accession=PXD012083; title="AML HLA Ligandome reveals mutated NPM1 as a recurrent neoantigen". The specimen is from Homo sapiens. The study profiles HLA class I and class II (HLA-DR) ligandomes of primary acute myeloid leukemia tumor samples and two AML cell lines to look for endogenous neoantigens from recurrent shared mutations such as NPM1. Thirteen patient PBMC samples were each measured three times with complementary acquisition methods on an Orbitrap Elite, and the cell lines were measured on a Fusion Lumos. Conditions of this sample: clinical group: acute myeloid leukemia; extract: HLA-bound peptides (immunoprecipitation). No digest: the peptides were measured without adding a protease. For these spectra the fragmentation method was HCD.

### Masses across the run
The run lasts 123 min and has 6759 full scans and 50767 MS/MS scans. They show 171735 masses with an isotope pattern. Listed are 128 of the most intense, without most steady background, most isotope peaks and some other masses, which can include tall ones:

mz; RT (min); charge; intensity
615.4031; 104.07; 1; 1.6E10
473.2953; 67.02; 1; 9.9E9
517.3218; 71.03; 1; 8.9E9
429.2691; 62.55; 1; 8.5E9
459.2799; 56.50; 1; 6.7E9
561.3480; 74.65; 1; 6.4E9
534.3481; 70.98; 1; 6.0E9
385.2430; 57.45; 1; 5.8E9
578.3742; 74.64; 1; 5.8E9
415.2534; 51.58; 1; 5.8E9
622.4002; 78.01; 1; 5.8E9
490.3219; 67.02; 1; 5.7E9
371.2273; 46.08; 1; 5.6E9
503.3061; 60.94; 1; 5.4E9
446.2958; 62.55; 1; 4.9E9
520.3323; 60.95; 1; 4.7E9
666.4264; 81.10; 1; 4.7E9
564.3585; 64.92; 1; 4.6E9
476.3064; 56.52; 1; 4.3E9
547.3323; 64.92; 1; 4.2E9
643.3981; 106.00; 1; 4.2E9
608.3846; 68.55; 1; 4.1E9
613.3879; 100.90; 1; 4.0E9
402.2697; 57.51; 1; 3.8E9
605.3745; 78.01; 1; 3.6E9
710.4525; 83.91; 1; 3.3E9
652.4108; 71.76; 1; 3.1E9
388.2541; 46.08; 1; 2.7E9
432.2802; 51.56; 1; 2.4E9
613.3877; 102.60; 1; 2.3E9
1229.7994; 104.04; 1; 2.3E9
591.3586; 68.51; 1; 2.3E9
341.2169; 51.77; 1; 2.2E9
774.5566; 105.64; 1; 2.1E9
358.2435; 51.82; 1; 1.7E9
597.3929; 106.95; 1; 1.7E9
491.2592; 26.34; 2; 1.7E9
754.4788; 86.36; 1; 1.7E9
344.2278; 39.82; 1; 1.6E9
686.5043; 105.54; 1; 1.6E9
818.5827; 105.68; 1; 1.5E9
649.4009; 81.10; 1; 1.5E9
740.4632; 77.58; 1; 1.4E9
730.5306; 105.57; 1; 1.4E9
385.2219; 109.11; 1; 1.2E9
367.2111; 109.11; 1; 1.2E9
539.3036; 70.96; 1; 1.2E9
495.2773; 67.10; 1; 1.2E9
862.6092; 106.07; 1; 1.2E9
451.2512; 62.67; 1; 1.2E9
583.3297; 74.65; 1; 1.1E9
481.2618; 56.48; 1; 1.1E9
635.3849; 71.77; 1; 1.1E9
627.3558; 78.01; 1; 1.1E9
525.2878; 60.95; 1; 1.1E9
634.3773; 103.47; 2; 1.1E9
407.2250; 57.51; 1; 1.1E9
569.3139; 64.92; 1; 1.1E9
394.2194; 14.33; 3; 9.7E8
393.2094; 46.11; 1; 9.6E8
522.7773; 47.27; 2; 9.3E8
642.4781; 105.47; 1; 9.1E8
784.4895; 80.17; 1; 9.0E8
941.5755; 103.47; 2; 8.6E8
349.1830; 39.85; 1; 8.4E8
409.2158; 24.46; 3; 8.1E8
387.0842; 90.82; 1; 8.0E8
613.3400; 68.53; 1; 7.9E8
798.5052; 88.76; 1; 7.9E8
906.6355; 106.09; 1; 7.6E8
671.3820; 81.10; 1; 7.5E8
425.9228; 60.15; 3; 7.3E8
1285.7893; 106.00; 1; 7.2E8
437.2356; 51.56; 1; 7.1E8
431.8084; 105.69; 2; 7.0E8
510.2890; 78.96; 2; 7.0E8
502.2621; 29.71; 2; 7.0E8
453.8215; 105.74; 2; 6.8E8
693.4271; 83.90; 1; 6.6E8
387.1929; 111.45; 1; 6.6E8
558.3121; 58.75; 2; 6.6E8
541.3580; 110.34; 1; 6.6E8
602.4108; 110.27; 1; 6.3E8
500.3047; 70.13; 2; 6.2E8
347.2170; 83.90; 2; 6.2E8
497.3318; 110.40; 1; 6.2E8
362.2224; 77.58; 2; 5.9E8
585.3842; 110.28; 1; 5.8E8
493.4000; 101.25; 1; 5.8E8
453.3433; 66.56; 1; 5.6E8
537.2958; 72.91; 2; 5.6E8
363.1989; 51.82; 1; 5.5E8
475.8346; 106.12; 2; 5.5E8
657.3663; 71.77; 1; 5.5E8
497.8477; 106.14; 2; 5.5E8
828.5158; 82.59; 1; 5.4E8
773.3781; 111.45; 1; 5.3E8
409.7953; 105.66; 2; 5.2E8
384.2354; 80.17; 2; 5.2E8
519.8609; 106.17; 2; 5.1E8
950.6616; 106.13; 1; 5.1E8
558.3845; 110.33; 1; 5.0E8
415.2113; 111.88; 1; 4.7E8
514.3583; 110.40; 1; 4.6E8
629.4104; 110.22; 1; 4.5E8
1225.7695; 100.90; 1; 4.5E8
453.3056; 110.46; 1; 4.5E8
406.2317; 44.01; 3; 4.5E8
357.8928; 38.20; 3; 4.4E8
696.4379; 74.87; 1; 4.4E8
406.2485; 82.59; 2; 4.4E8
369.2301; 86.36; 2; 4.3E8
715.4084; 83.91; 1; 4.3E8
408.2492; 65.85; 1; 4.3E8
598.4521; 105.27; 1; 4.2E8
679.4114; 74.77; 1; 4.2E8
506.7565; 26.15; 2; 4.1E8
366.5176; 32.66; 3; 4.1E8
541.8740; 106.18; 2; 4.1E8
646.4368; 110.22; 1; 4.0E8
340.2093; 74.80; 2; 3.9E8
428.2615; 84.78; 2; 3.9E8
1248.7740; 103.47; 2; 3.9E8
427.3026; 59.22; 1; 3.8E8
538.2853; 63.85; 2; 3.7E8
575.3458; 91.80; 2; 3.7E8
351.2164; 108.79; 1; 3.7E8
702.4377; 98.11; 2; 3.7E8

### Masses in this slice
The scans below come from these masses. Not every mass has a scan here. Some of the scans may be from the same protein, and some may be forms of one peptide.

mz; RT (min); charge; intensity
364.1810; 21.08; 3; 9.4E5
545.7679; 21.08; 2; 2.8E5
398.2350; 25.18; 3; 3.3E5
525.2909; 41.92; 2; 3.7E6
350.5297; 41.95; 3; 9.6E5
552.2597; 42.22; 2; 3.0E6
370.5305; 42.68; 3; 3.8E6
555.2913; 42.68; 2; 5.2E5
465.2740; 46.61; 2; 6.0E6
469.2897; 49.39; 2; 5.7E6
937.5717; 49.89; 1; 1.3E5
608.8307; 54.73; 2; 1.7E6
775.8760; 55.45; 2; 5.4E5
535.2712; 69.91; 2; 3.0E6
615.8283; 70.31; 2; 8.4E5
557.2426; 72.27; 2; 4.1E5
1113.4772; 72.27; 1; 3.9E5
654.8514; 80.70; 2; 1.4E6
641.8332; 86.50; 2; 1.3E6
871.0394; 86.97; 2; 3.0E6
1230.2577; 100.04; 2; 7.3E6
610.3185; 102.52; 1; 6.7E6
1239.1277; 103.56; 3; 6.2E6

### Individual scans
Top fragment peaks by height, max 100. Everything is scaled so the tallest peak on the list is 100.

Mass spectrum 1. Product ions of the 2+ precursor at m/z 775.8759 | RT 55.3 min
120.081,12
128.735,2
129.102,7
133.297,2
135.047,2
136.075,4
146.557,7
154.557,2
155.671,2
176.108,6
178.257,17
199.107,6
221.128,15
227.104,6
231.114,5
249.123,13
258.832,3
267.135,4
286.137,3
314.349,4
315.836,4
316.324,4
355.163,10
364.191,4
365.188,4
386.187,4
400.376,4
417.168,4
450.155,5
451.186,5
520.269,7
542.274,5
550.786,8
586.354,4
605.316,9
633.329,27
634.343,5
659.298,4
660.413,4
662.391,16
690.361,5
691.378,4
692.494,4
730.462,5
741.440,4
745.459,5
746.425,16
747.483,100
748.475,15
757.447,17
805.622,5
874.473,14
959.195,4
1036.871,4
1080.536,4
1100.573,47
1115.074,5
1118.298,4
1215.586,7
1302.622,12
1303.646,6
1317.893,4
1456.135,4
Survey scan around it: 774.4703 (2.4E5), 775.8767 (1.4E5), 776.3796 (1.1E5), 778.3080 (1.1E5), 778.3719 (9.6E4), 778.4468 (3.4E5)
Labelled peaks:
* 633.329 = y6
* 746.425 = y7 +I
* 874.473 = y8 +Q
* 1100.573 = y10 +PE
* 550.786 = y10^2
* 1215.586 = y11 +D
* 1302.622 = y12 +S
* 249.123 = b2 +FT
* 451.186 = b4 +SD
* 542.274 = y10-NH3^2
* 231.114 = b2-H2O
* 221.128 = a2
* 355.163 = int PEQ
* 120.081 = F immonium
Candidate sequences:
  FTSDPEQIGSNVTR (confidence 90%)
Protein: RalBP1-associated Eps domain-containing protein 1 (REPS1, Q96D71)

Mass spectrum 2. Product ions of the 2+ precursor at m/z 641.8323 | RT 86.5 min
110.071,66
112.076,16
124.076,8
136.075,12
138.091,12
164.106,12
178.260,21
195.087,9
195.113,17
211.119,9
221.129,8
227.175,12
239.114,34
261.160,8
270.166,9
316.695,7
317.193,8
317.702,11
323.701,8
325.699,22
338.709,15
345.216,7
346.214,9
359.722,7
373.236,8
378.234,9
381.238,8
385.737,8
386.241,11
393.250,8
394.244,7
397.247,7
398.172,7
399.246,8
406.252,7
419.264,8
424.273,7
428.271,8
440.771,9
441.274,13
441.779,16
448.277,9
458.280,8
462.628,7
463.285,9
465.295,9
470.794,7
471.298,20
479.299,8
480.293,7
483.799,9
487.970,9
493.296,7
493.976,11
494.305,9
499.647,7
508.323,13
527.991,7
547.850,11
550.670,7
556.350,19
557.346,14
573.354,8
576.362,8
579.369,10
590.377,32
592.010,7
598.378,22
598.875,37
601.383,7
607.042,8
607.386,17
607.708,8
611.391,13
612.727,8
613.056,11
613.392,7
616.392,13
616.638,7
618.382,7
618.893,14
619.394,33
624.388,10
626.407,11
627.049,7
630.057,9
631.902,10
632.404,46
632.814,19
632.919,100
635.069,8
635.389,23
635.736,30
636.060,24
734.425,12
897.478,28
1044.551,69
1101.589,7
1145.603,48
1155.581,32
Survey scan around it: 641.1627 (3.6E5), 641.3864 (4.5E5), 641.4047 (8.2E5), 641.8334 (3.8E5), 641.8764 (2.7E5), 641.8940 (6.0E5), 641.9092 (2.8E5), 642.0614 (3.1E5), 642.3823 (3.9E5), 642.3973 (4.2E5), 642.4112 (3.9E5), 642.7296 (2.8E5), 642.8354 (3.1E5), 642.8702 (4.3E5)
Labelled peaks:
* 619.394 = y5
* 734.425 = y6 +D
* 897.478 = y7 +Y
* 1044.551 = y8 +F
* 1145.603 = y9 +T
* 239.114 = b2 +HT
* 211.119 = a2
* 110.071 = H immonium
* 136.075 = Y immonium
Candidate sequences:
  HTFYDFIIAR (confidence 99%)
Protein: Protein FAM50B (FAM50B, Q9Y247)

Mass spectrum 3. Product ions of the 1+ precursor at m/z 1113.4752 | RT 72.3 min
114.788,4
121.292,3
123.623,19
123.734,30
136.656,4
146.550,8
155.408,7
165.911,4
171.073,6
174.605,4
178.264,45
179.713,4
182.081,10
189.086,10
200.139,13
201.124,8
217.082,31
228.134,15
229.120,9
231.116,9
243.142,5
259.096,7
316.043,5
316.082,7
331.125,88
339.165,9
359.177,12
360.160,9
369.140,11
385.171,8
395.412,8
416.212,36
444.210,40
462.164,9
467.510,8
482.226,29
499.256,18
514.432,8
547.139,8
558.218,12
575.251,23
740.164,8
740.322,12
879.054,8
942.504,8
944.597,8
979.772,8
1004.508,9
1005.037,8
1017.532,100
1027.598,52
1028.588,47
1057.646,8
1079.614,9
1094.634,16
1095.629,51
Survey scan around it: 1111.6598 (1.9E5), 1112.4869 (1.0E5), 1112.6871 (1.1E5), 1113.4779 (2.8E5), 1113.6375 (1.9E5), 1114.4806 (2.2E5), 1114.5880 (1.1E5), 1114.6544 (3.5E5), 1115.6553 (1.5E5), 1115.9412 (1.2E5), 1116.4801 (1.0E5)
Labelled peaks:
* 182.081 = y1 +Y
* 217.082 = b2 +SE
* 331.125 = b3 +N
* 444.210 = b4 +L
* 575.251 = b5 +M
* 558.218 = b5-NH3
* 189.086 = a2
* 416.212 = a4
* 359.177 = int NLM
* 360.160 = int MVE
Candidate sequences:
  SENLMVEEY (confidence 90%)
Protein: Toll-like receptor 2 (TLR2, O60603)

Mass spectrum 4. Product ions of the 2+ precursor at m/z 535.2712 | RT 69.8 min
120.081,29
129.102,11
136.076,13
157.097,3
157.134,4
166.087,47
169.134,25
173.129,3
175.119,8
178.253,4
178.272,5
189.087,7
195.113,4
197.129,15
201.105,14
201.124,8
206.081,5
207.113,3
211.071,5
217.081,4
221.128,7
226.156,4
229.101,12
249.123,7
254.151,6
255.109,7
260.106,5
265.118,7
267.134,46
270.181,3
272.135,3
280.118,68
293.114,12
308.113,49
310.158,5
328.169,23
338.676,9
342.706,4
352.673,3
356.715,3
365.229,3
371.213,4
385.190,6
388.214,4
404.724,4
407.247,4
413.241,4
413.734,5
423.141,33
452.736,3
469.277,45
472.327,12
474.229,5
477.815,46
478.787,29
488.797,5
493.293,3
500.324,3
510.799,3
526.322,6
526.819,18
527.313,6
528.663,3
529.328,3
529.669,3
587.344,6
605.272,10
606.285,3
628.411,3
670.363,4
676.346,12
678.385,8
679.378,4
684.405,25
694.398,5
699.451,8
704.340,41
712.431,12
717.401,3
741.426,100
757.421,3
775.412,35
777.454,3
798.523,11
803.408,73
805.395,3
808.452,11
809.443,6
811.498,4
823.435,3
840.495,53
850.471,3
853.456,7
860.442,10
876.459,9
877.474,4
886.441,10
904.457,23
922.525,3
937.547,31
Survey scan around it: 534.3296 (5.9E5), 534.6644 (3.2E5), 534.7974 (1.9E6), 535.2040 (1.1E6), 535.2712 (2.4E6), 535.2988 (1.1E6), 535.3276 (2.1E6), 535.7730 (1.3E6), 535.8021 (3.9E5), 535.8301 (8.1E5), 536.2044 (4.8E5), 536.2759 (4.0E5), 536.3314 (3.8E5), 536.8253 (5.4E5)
Labelled peaks:
* 166.087 = y1 +F
* 267.134 = y2 +T
* 853.456 = y7
* 217.081 = b2 +SE
* 474.229 = b4 +TR
* 605.272 = b5 +M
* 704.340 = b6 +V
* 352.673 = b6^2
* 803.408 = b7 +V
* 904.457 = b8 +T
* 452.736 = b8^2
* 249.123 = y2-H2O
* 886.441 = b8-H2O
* 189.087 = a2
* 676.346 = a6
* 775.412 = a7
* 876.459 = a8
* 120.081 = F immonium
Candidate sequences:
  SETRMVVTF (confidence 99%)
Protein: General transcription factor II-I repeat domain-containing protein 2A (GTF2IRD2, Q86UP8) (or a close relative)
Probably co-isolated: MPVGPDAILR (2+), giving y1 175.119, b2 229.101, b3 328.169, b4 385.190, y4 472.327, y6 684.405, y7 741.426, y8 840.495, y9 937.547

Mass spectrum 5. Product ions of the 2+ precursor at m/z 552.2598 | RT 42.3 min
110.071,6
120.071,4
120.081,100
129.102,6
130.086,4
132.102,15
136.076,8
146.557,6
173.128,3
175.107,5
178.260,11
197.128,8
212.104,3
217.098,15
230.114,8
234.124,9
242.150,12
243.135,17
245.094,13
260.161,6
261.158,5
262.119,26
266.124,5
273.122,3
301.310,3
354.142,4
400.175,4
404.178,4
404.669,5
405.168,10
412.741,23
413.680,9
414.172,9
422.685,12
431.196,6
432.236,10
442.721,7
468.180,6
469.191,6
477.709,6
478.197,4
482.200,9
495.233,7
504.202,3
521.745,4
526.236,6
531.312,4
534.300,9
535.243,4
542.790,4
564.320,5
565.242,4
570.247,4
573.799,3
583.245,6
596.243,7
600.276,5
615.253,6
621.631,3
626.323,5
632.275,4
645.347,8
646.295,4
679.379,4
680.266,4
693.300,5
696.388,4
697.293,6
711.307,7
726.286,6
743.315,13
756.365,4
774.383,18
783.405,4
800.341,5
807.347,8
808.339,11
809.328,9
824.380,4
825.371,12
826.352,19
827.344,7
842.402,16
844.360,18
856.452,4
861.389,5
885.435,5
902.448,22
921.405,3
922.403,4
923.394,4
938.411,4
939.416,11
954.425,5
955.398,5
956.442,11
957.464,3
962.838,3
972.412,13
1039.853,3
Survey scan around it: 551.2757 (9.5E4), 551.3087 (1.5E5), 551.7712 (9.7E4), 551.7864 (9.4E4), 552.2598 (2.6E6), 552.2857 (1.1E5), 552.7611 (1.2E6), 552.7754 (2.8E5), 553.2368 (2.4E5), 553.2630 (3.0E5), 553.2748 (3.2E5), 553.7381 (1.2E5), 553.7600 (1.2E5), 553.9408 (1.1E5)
Labelled peaks:
* 132.102 = y1 +L
* 260.161 = y2 +Q
* 626.323 = y5 +HQT
* 842.402 = y7 +TD
* 956.442 = y8 +N
* 262.119 = b2 +FN
* 478.197 = b4 +TD
* 615.253 = b5 +H
* 743.315 = b6 +Q
* 844.360 = b7 +T
* 422.685 = b7^2
* 972.412 = b8 +Q
* 242.150 = y2-H2O
* 243.135 = y2-NH3
* 825.371 = y7-NH3
* 939.416 = y8-NH3
* 245.094 = b2-NH3
* 726.286 = b6-NH3
* 826.352 = b7-H2O
* 413.680 = b7-H2O^2
* 414.172 = b7-NH3^2
* 955.398 = b8-NH3
* 477.709 = b8-H2O^2
* 234.124 = a2
* 212.104 = int QT-H2O
* 230.114 = int QT
* 266.124 = int HQ
* 354.142 = int TDH
* 482.200 = int TDHQ
* 495.233 = int HQTQ
* 110.071 = H immonium
* 120.081 = F immonium
Candidate sequences:
  FNTDHQTQL (confidence 99%)
Protein: DNA repair protein RAD51 homolog 1 (RAD51, Q06609)

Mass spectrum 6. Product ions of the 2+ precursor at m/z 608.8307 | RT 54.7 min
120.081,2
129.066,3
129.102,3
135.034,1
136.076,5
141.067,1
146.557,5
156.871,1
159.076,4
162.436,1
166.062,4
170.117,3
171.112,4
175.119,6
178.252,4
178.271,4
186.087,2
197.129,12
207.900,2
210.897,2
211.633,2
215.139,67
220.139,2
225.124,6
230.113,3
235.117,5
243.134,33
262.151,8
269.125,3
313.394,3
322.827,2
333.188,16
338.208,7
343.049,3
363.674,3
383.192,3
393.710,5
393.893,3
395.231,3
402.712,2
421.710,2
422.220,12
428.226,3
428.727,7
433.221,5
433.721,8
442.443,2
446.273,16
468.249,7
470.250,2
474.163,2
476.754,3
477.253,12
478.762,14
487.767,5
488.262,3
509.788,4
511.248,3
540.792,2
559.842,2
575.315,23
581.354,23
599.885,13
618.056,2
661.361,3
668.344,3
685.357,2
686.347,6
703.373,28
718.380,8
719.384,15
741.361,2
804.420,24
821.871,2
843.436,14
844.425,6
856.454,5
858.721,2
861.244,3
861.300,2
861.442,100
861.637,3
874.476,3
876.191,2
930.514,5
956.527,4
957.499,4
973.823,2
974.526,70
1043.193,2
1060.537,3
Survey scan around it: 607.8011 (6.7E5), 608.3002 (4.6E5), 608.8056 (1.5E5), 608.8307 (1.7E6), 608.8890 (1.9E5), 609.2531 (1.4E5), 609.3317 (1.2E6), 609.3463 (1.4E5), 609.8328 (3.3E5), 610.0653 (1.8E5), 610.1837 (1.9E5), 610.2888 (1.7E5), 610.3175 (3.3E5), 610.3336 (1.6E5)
Labelled peaks:
* 175.119 = y1 +R
* 262.151 = y2 +S
* 333.188 = y3 +A
* 446.273 = y4 +I
* 575.315 = y5 +E
* 703.373 = y6 +Q
* 804.420 = y7 +T
* 402.712 = y7^2
* 861.442 = y8 +G
* 974.526 = y9 +L
* 487.767 = y9^2
* 243.134 = b2 +EI
* 685.357 = y6-H2O
* 686.347 = y6-NH3
* 393.710 = y7-H2O^2
* 843.436 = y8-H2O
* 422.220 = y8-H2O^2
* 957.499 = y9-NH3
* 478.762 = y9-H2O^2
* 225.124 = b2-H2O
* 338.208 = b3-H2O
* 395.231 = b4-H2O
* 215.139 = a2
* 141.067 = int GT-H2O
* 159.076 = int GT
* 171.112 = int LG
* 230.113 = int TQ
Candidate sequences:
  EILGTQEIASR (confidence 99%)
Protein: EH domain-binding protein 1-like protein 1 (EHBP1L1, Q8N3D4)

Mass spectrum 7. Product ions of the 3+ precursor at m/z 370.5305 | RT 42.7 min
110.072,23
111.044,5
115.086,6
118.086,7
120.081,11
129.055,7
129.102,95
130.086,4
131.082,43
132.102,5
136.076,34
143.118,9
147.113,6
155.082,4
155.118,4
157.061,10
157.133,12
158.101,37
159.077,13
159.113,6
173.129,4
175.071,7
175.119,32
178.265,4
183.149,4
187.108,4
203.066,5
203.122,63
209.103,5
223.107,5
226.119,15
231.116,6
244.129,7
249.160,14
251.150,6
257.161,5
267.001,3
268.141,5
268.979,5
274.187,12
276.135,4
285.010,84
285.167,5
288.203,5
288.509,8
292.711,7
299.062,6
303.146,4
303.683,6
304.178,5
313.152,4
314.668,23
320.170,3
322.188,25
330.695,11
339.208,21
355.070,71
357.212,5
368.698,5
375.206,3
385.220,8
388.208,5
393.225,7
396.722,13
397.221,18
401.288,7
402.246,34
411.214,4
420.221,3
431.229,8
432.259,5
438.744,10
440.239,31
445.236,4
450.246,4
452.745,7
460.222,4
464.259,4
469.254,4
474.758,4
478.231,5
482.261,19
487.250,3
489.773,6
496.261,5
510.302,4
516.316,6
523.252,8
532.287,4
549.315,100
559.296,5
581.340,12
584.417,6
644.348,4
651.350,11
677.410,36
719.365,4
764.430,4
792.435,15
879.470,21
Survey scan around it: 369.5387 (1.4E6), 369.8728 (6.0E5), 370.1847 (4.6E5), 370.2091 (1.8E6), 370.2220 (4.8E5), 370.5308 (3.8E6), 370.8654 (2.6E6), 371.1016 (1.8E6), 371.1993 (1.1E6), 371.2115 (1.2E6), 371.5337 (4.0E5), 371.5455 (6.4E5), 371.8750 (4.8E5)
Labelled peaks:
* 175.119 = y1 +R
* 274.187 = y2 +V
* 402.246 = y3 +Q
* 549.315 = y4 +F
* 677.410 = y5 +K
* 339.208 = y5^2
* 792.435 = y6 +D
* 396.722 = y6^2
* 879.470 = y7 +S
* 440.239 = y7^2
* 489.773 = y8^2 +V
* 231.116 = b2 +MV
* 257.161 = y2-NH3
* 385.220 = y3-NH3
* 532.287 = y4-NH3
* 330.695 = y5-NH3^2
* 388.208 = y6-NH3^2
* 431.229 = y7-H2O^2
* 203.122 = a2
* 375.206 = int FQV
* 478.231 = int SDKF
* 120.081 = F immonium
Candidate sequences:
  MVSDKFQVR (confidence 99%)
Protein: DNA-directed RNA polymerase I subunit RPA2 (POLR1B, Q9H9Y6)

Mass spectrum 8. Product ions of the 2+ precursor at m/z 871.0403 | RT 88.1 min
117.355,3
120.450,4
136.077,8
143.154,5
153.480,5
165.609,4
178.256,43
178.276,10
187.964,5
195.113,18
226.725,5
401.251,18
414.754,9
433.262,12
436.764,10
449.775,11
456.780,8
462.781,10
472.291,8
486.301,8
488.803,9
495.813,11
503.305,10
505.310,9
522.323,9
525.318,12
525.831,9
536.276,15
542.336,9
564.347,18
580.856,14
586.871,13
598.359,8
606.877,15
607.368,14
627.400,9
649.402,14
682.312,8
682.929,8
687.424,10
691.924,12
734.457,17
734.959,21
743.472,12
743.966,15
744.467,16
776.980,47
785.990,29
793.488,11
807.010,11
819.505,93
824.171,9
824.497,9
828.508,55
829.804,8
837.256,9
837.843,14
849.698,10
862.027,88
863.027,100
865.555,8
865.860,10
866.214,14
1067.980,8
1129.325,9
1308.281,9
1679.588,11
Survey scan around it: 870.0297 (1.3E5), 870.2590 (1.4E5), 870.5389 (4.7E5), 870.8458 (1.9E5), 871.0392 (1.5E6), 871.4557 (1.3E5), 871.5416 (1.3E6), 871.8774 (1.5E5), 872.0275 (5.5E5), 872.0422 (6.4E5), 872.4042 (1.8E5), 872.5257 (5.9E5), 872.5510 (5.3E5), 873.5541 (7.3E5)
Labelled peaks: nothing assigned
Candidate sequences: no confident match

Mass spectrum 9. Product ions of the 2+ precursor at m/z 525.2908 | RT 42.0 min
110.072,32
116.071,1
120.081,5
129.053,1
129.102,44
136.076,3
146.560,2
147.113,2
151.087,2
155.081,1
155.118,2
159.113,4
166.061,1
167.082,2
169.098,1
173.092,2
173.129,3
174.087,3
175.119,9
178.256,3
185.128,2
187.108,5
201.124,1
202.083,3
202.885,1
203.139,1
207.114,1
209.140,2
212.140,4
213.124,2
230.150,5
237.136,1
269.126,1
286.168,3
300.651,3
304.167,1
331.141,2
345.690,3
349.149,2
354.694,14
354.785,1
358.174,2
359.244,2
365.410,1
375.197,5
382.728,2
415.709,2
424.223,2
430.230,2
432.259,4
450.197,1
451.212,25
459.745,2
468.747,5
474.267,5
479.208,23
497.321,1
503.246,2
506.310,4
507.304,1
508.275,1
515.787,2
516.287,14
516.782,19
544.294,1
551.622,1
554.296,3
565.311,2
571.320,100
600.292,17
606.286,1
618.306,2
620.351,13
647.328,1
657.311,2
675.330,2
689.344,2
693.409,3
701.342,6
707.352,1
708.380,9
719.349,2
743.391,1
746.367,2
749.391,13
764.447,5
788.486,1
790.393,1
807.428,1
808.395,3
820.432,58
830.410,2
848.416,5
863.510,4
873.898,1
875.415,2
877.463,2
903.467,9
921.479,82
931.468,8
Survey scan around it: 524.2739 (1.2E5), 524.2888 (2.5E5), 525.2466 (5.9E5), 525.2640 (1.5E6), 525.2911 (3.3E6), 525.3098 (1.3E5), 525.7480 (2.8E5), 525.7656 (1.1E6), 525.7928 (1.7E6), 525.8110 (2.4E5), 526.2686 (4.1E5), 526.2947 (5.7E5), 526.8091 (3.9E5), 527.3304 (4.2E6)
Labelled peaks:
* 203.139 = y2 +AL
* 359.244 = y3 +R
* 506.310 = y4 +F
* 620.351 = y5 +N
* 749.391 = y6 +E
* 375.197 = y6^2
* 820.432 = y7 +A
* 921.479 = y8 +T
* 230.150 = b2 +KT
* 430.230 = b4 +AE
* 424.223 = b7^2 +NFR
* 459.745 = b8^2 +A
* 185.128 = y2-H2O
* 903.467 = y8-H2O
* 212.140 = b2-H2O
* 213.124 = b2-NH3
* 830.410 = b7-NH3
* 415.709 = b7-NH3^2
* 516.287 = prec-H2O^2
* 516.782 = prec-NH3^2
* 120.081 = F immonium
Candidate sequences:
  KTAENFRAL (confidence 99%)
Protein: Peptidyl-prolyl cis-trans isomerase A (PPIA, P62937) (or a close relative)
Probably co-isolated: NSFTPPCQR (2+), giving y1 175.119, b2 202.083, b3 349.149, b4 450.197, y5 600.292, y6 701.342

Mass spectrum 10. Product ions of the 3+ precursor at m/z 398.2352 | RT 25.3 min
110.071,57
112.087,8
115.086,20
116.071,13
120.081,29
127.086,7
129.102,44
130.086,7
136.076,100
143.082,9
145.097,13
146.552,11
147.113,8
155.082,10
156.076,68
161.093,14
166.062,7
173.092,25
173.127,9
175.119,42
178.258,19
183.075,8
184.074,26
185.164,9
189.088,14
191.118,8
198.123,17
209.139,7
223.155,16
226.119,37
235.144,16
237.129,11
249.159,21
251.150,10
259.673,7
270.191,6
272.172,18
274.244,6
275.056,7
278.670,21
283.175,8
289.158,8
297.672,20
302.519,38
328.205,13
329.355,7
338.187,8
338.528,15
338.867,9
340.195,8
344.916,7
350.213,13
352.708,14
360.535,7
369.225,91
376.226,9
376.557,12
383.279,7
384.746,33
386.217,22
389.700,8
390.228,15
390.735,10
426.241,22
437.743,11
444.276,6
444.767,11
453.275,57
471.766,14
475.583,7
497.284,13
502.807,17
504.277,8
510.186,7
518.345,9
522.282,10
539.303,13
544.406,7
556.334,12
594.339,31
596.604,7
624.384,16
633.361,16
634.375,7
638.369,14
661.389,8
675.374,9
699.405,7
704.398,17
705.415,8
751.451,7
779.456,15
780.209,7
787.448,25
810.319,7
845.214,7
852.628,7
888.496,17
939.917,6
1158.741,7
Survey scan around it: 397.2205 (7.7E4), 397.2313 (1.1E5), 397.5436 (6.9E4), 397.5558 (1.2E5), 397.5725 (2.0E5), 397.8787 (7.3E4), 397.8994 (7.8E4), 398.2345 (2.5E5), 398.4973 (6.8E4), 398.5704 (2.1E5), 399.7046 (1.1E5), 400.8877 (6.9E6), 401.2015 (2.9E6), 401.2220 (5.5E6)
Labelled peaks:
* 175.119 = y1 +R
* 556.334 = y4 +PQR
* 278.670 = y4^2
* 328.205 = y5^2 +V
* 384.746 = y6^2 +I
* 453.275 = y7^2 +H
* 302.519 = y7^3
* 502.807 = y8^2 +V
* 369.225 = y9^3 +T
* 189.088 = b2 +ST
* 539.303 = y4-NH3
* 638.369 = y5-NH3
* 751.451 = y6-NH3
* 444.767 = y7-NH3^2
* 161.093 = a2
* 110.071 = H immonium
* 112.087 = R-NH3 immonium
Candidate sequences:
  STVHIVPQRR (confidence 99%)
Protein: Mitogen-activated protein kinase kinase kinase 21 (MAP3K21, Q5TCX8)

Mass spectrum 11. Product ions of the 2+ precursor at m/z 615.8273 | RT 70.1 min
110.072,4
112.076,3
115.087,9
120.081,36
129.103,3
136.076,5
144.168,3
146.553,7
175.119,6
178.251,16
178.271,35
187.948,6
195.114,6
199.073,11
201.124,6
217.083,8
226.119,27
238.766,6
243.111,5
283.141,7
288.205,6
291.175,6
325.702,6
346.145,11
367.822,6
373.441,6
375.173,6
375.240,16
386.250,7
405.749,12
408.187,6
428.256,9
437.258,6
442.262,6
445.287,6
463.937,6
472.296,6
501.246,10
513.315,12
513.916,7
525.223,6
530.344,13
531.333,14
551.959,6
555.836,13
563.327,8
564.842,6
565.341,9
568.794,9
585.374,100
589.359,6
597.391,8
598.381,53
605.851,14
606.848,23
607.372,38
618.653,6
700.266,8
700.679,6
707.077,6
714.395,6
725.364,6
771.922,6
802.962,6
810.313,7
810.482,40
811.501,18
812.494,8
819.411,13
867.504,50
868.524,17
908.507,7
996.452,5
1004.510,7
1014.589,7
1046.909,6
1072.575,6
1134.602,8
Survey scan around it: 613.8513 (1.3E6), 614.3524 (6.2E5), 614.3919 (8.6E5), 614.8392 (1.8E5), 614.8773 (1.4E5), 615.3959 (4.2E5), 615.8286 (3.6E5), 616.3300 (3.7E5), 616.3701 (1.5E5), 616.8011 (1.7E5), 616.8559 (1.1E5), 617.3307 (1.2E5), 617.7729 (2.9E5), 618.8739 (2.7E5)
Labelled peaks:
* 288.205 = y2 +RL
* 375.240 = y3 +S
* 585.374 = y5 +PI
* 810.482 = y7 +PQ
* 405.749 = y7^2
* 867.504 = y8 +G
* 1014.589 = y9 +F
* 217.083 = b2 +ES
* 199.073 = b2-H2O
* 346.145 = b3-H2O
* 283.141 = int GPQ
* 120.081 = F immonium
Candidate sequences:
  ESFGPQPISRL (confidence 99%)
Protein: DNA repair protein RAD51 homolog 1 (RAD51, Q06609)

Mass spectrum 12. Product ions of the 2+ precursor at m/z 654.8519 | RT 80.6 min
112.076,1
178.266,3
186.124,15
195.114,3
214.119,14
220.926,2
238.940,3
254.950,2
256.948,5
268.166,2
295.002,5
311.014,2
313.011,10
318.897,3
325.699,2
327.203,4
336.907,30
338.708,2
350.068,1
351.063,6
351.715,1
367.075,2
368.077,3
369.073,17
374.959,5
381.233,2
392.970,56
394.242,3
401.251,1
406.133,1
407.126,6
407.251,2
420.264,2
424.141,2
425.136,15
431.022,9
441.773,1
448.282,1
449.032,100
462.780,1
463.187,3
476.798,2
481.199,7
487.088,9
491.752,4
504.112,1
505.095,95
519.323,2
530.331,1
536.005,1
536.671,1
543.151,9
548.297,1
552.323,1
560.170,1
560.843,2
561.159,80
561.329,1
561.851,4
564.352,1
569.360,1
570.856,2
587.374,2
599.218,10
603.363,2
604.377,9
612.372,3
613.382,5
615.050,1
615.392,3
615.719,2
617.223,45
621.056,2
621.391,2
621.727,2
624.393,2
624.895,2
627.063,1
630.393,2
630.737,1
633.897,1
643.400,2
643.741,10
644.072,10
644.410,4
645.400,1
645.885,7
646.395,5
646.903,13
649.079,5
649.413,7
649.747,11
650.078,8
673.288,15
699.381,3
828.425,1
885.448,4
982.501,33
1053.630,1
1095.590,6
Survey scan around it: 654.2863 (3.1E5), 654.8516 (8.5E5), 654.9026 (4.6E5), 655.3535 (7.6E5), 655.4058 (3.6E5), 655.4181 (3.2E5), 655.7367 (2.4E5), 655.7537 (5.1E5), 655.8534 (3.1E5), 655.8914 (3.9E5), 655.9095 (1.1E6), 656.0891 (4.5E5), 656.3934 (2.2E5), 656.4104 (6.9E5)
Labelled peaks:
* 699.381 = y5
* 828.425 = y6 +E
* 885.448 = y7 +G
* 982.501 = y8 +P
* 491.752 = y8^2
* 1095.590 = y9 +L
* 548.297 = y9^2
* 214.119 = b2 +NV
* 327.203 = b3 +L
* 186.124 = a2
Candidate sequences:
  NVLPGEFYITR (confidence 90%)
Protein: Ferry endosomal RAB5 effector complex subunit 3 (FERRY3, Q9NQ89)

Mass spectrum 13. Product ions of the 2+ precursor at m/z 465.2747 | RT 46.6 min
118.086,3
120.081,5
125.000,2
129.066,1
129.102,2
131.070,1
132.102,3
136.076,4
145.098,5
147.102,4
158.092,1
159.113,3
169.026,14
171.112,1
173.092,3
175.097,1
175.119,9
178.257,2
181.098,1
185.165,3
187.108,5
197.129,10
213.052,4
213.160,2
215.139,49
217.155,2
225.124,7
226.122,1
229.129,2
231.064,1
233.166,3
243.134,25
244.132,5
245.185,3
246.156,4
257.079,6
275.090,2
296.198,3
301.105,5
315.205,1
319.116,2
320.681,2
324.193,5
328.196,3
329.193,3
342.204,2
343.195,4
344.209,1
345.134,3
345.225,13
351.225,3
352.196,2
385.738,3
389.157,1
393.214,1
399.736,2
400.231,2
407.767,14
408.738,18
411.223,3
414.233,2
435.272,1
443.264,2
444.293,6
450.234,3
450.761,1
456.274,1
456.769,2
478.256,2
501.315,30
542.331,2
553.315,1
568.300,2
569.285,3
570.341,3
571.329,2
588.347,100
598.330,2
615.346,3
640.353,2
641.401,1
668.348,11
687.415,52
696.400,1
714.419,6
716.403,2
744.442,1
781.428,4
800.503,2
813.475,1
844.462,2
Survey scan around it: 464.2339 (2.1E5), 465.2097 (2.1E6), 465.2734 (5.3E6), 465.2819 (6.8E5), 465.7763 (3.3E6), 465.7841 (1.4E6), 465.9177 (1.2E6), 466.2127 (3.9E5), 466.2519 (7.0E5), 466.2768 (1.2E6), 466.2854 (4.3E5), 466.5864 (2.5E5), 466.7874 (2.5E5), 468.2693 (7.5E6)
Labelled peaks:
* 175.119 = y1 +R
* 246.156 = y2 +A
* 345.225 = y3 +V
* 444.293 = y4 +V
* 501.315 = y5 +G
* 588.347 = y6 +S
* 687.415 = y7 +V
* 344.209 = y7^2
* 800.503 = y8 +L
* 243.134 = b2 +EL
* 342.204 = b3 +V
* 158.092 = y1-NH3
* 229.129 = y2-NH3
* 328.196 = y3-NH3
* 570.341 = y6-H2O
* 225.124 = b2-H2O
* 324.193 = b3-H2O
* 411.223 = b4-H2O
* 215.139 = a2
* 456.274 = prec-H2O^2
* 159.113 = int VS-CO
* 171.112 = int VA
* 185.165 = int LV-CO
* 187.108 = int VS
* 213.160 = int LV
* 244.132 = int VSG
* 343.195 = int VSGV
Candidate sequences:
  ELVSGVVAR (confidence 99%)
Protein: Synaptic vesicle membrane protein VAT-1 homolog (VAT1, Q99536)

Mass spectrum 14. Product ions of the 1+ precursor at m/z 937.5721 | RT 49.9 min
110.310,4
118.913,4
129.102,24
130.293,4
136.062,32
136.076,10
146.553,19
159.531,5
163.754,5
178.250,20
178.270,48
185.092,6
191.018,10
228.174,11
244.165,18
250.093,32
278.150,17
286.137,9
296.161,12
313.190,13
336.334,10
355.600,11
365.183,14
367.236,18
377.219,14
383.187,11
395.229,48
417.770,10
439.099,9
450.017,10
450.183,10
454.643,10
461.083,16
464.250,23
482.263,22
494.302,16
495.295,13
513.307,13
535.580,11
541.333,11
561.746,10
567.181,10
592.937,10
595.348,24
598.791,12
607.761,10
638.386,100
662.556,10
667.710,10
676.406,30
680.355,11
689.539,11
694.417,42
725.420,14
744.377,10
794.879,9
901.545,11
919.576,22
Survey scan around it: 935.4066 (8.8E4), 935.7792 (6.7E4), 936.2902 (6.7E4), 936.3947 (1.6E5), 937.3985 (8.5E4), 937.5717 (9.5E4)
Labelled peaks:
* 244.165 = y2 +PK
* 541.333 = y5 +PTV
* 638.386 = y6 +P
* 725.420 = y7 +S
* 494.302 = b5
* 595.348 = b6 +T
* 694.417 = b7 +V
* 129.102 = y1-H2O
* 676.406 = b7-H2O
* 919.576 = prec-H2O
* 278.150 = int PPT-H2O
* 296.161 = int PPT
* 395.229 = int ISPP
Candidate sequences:
  VISPPTVPK (confidence 99%)
Protein: DNA-directed RNA polymerase I subunit RPA2 (POLR1B, Q9H9Y6)

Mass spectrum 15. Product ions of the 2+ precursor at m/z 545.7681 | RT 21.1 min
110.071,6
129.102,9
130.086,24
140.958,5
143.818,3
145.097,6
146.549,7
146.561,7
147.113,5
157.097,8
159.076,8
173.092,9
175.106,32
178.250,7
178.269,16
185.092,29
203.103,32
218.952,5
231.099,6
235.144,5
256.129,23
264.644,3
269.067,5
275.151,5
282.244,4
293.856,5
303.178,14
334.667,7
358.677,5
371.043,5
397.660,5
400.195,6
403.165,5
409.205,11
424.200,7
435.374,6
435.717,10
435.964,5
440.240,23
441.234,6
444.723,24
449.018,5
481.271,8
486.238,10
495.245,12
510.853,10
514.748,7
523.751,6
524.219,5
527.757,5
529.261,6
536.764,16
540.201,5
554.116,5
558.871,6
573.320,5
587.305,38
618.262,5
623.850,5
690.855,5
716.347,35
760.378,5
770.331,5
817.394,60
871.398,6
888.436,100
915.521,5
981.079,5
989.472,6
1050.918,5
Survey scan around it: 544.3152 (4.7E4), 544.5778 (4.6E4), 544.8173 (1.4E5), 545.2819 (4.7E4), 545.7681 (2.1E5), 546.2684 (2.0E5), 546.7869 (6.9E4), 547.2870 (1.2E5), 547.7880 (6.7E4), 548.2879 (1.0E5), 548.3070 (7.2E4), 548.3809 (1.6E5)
Labelled peaks:
* 303.178 = y2 +QR
* 440.240 = y3 +H
* 587.305 = y4 +F
* 716.347 = y5 +E
* 358.677 = y5^2
* 817.394 = y6 +T
* 409.205 = y6^2
* 888.436 = y7 +A
* 444.723 = y7^2
* 989.472 = y8 +T
* 495.245 = y8^2
* 203.103 = b2 +TT
* 400.195 = y6-H2O^2
* 871.398 = y7-NH3
* 435.717 = y7-H2O^2
* 486.238 = y8-H2O^2
* 185.092 = b2-H2O
* 256.129 = b3-H2O
* 175.106 = a2
* 536.764 = prec-H2O^2
* 145.097 = int TA-CO
* 173.092 = int TA
* 231.099 = int TE
* 110.071 = H immonium
Candidate sequences:
  TTATEFHQR (confidence 99%)
Protein: DNA repair protein RAD51 homolog 1 (RAD51, Q06609)

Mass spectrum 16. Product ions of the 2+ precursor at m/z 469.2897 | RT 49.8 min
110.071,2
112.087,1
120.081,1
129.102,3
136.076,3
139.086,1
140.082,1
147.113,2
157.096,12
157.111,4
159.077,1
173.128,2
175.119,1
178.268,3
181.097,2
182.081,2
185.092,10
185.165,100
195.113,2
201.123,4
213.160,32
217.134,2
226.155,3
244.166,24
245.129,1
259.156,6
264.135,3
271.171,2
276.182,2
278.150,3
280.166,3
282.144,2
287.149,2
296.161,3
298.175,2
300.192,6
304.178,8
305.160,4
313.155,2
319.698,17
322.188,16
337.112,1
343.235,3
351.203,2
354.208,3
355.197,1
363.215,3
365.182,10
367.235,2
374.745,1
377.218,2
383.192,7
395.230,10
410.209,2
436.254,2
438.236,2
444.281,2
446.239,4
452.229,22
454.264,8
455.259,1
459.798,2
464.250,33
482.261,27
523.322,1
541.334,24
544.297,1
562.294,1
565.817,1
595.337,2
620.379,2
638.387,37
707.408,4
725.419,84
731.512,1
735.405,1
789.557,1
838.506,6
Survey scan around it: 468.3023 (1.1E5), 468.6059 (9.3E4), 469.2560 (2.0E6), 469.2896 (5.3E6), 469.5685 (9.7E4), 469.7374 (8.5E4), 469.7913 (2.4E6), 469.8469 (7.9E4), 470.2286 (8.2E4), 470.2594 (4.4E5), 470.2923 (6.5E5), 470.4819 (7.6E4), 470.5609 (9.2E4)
Same neutral mass as scan 14, in a different charge state and at about the same time. The peaks in common include scan 14's y2, y5, y6 and y7.
Labelled peaks:
* 147.113 = y1 +K
* 244.166 = y2 +P
* 343.235 = y3 +V
* 444.281 = y4 +T
* 541.334 = y5 +P
* 271.171 = y5^2
* 638.387 = y6 +P
* 319.698 = y6^2
* 725.419 = y7 +S
* 363.215 = y7^2
* 838.506 = y8 +I
* 213.160 = b2 +VI
* 300.192 = b3 +S
* 129.102 = y1-H2O
* 226.155 = y2-H2O
* 523.322 = y5-H2O
* 620.379 = y6-H2O
* 707.408 = y7-H2O
* 354.208 = y7-H2O^2
* 185.165 = a2
* 157.096 = int SP-CO
* 173.128 = int IS-CO
* 185.092 = int SP
* 195.113 = int PP
* 201.123 = int IS
* 264.135 = int SPP-H2O
* 278.150 = int PPT-H2O
* 280.166 = int ISP-H2O
* 282.144 = int SPP
* 296.161 = int PPT
* 298.175 = int ISP
* 383.192 = int SPPT
* 395.230 = int ISPP
Candidate sequences:
  VISPPTVPK (confidence 99%)
Protein: DNA-directed RNA polymerase I subunit RPA2 (POLR1B, Q9H9Y6)

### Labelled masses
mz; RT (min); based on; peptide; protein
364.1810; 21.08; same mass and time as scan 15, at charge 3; TTATEFHQR; RAD51
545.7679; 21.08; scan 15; TTATEFHQR; RAD51
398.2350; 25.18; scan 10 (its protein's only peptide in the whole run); STVHIVPQRR; MAP3K21 (rests on one peptide)
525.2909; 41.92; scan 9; KTAENFRAL; PPIA (or a close relative)
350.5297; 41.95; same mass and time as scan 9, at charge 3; KTAENFRAL; PPIA (or a close relative)
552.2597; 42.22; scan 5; FNTDHQTQL; RAD51
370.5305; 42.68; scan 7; MVSDKFQVR; POLR1B
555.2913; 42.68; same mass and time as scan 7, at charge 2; MVSDKFQVR; POLR1B
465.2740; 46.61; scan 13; ELVSGVVAR; VAT1
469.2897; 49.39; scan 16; VISPPTVPK; POLR1B
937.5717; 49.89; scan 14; VISPPTVPK; POLR1B
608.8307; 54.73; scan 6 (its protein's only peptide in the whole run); EILGTQEIASR; EHBP1L1 (rests on one peptide)
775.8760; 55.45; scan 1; FTSDPEQIGSNVTR; REPS1
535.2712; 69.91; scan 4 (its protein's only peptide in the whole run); SETRMVVTF; GTF2IRD2 (or a close relative) (rests on one peptide)
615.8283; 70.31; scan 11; ESFGPQPISRL; RAD51
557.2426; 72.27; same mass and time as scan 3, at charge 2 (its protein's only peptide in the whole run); SENLMVEEY; TLR2 (rests on one peptide)
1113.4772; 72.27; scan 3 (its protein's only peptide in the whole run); SENLMVEEY; TLR2 (rests on one peptide)
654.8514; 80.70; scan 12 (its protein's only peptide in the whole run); NVLPGEFYITR; FERRY3 (rests on one peptide)
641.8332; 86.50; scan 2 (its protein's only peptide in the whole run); HTFYDFIIAR; FAM50B (rests on one peptide)
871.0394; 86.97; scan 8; not assigned; -
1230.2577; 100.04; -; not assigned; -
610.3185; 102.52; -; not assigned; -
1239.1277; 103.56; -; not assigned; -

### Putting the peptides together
- Scans 5, 11 and 15: 3 peptides of DNA repair protein RAD51 homolog 1 (RAD51, Q06609). These scans cover residues 18-28, 87-95 and 195-203 of its 339 residues.
- Scans 7, 14 and 16: 2 peptides of DNA-directed RNA polymerase I subunit RPA2 (POLR1B, Q9H9Y6). These scans cover residues 81-89 and 1005-1013 of its 1135 residues.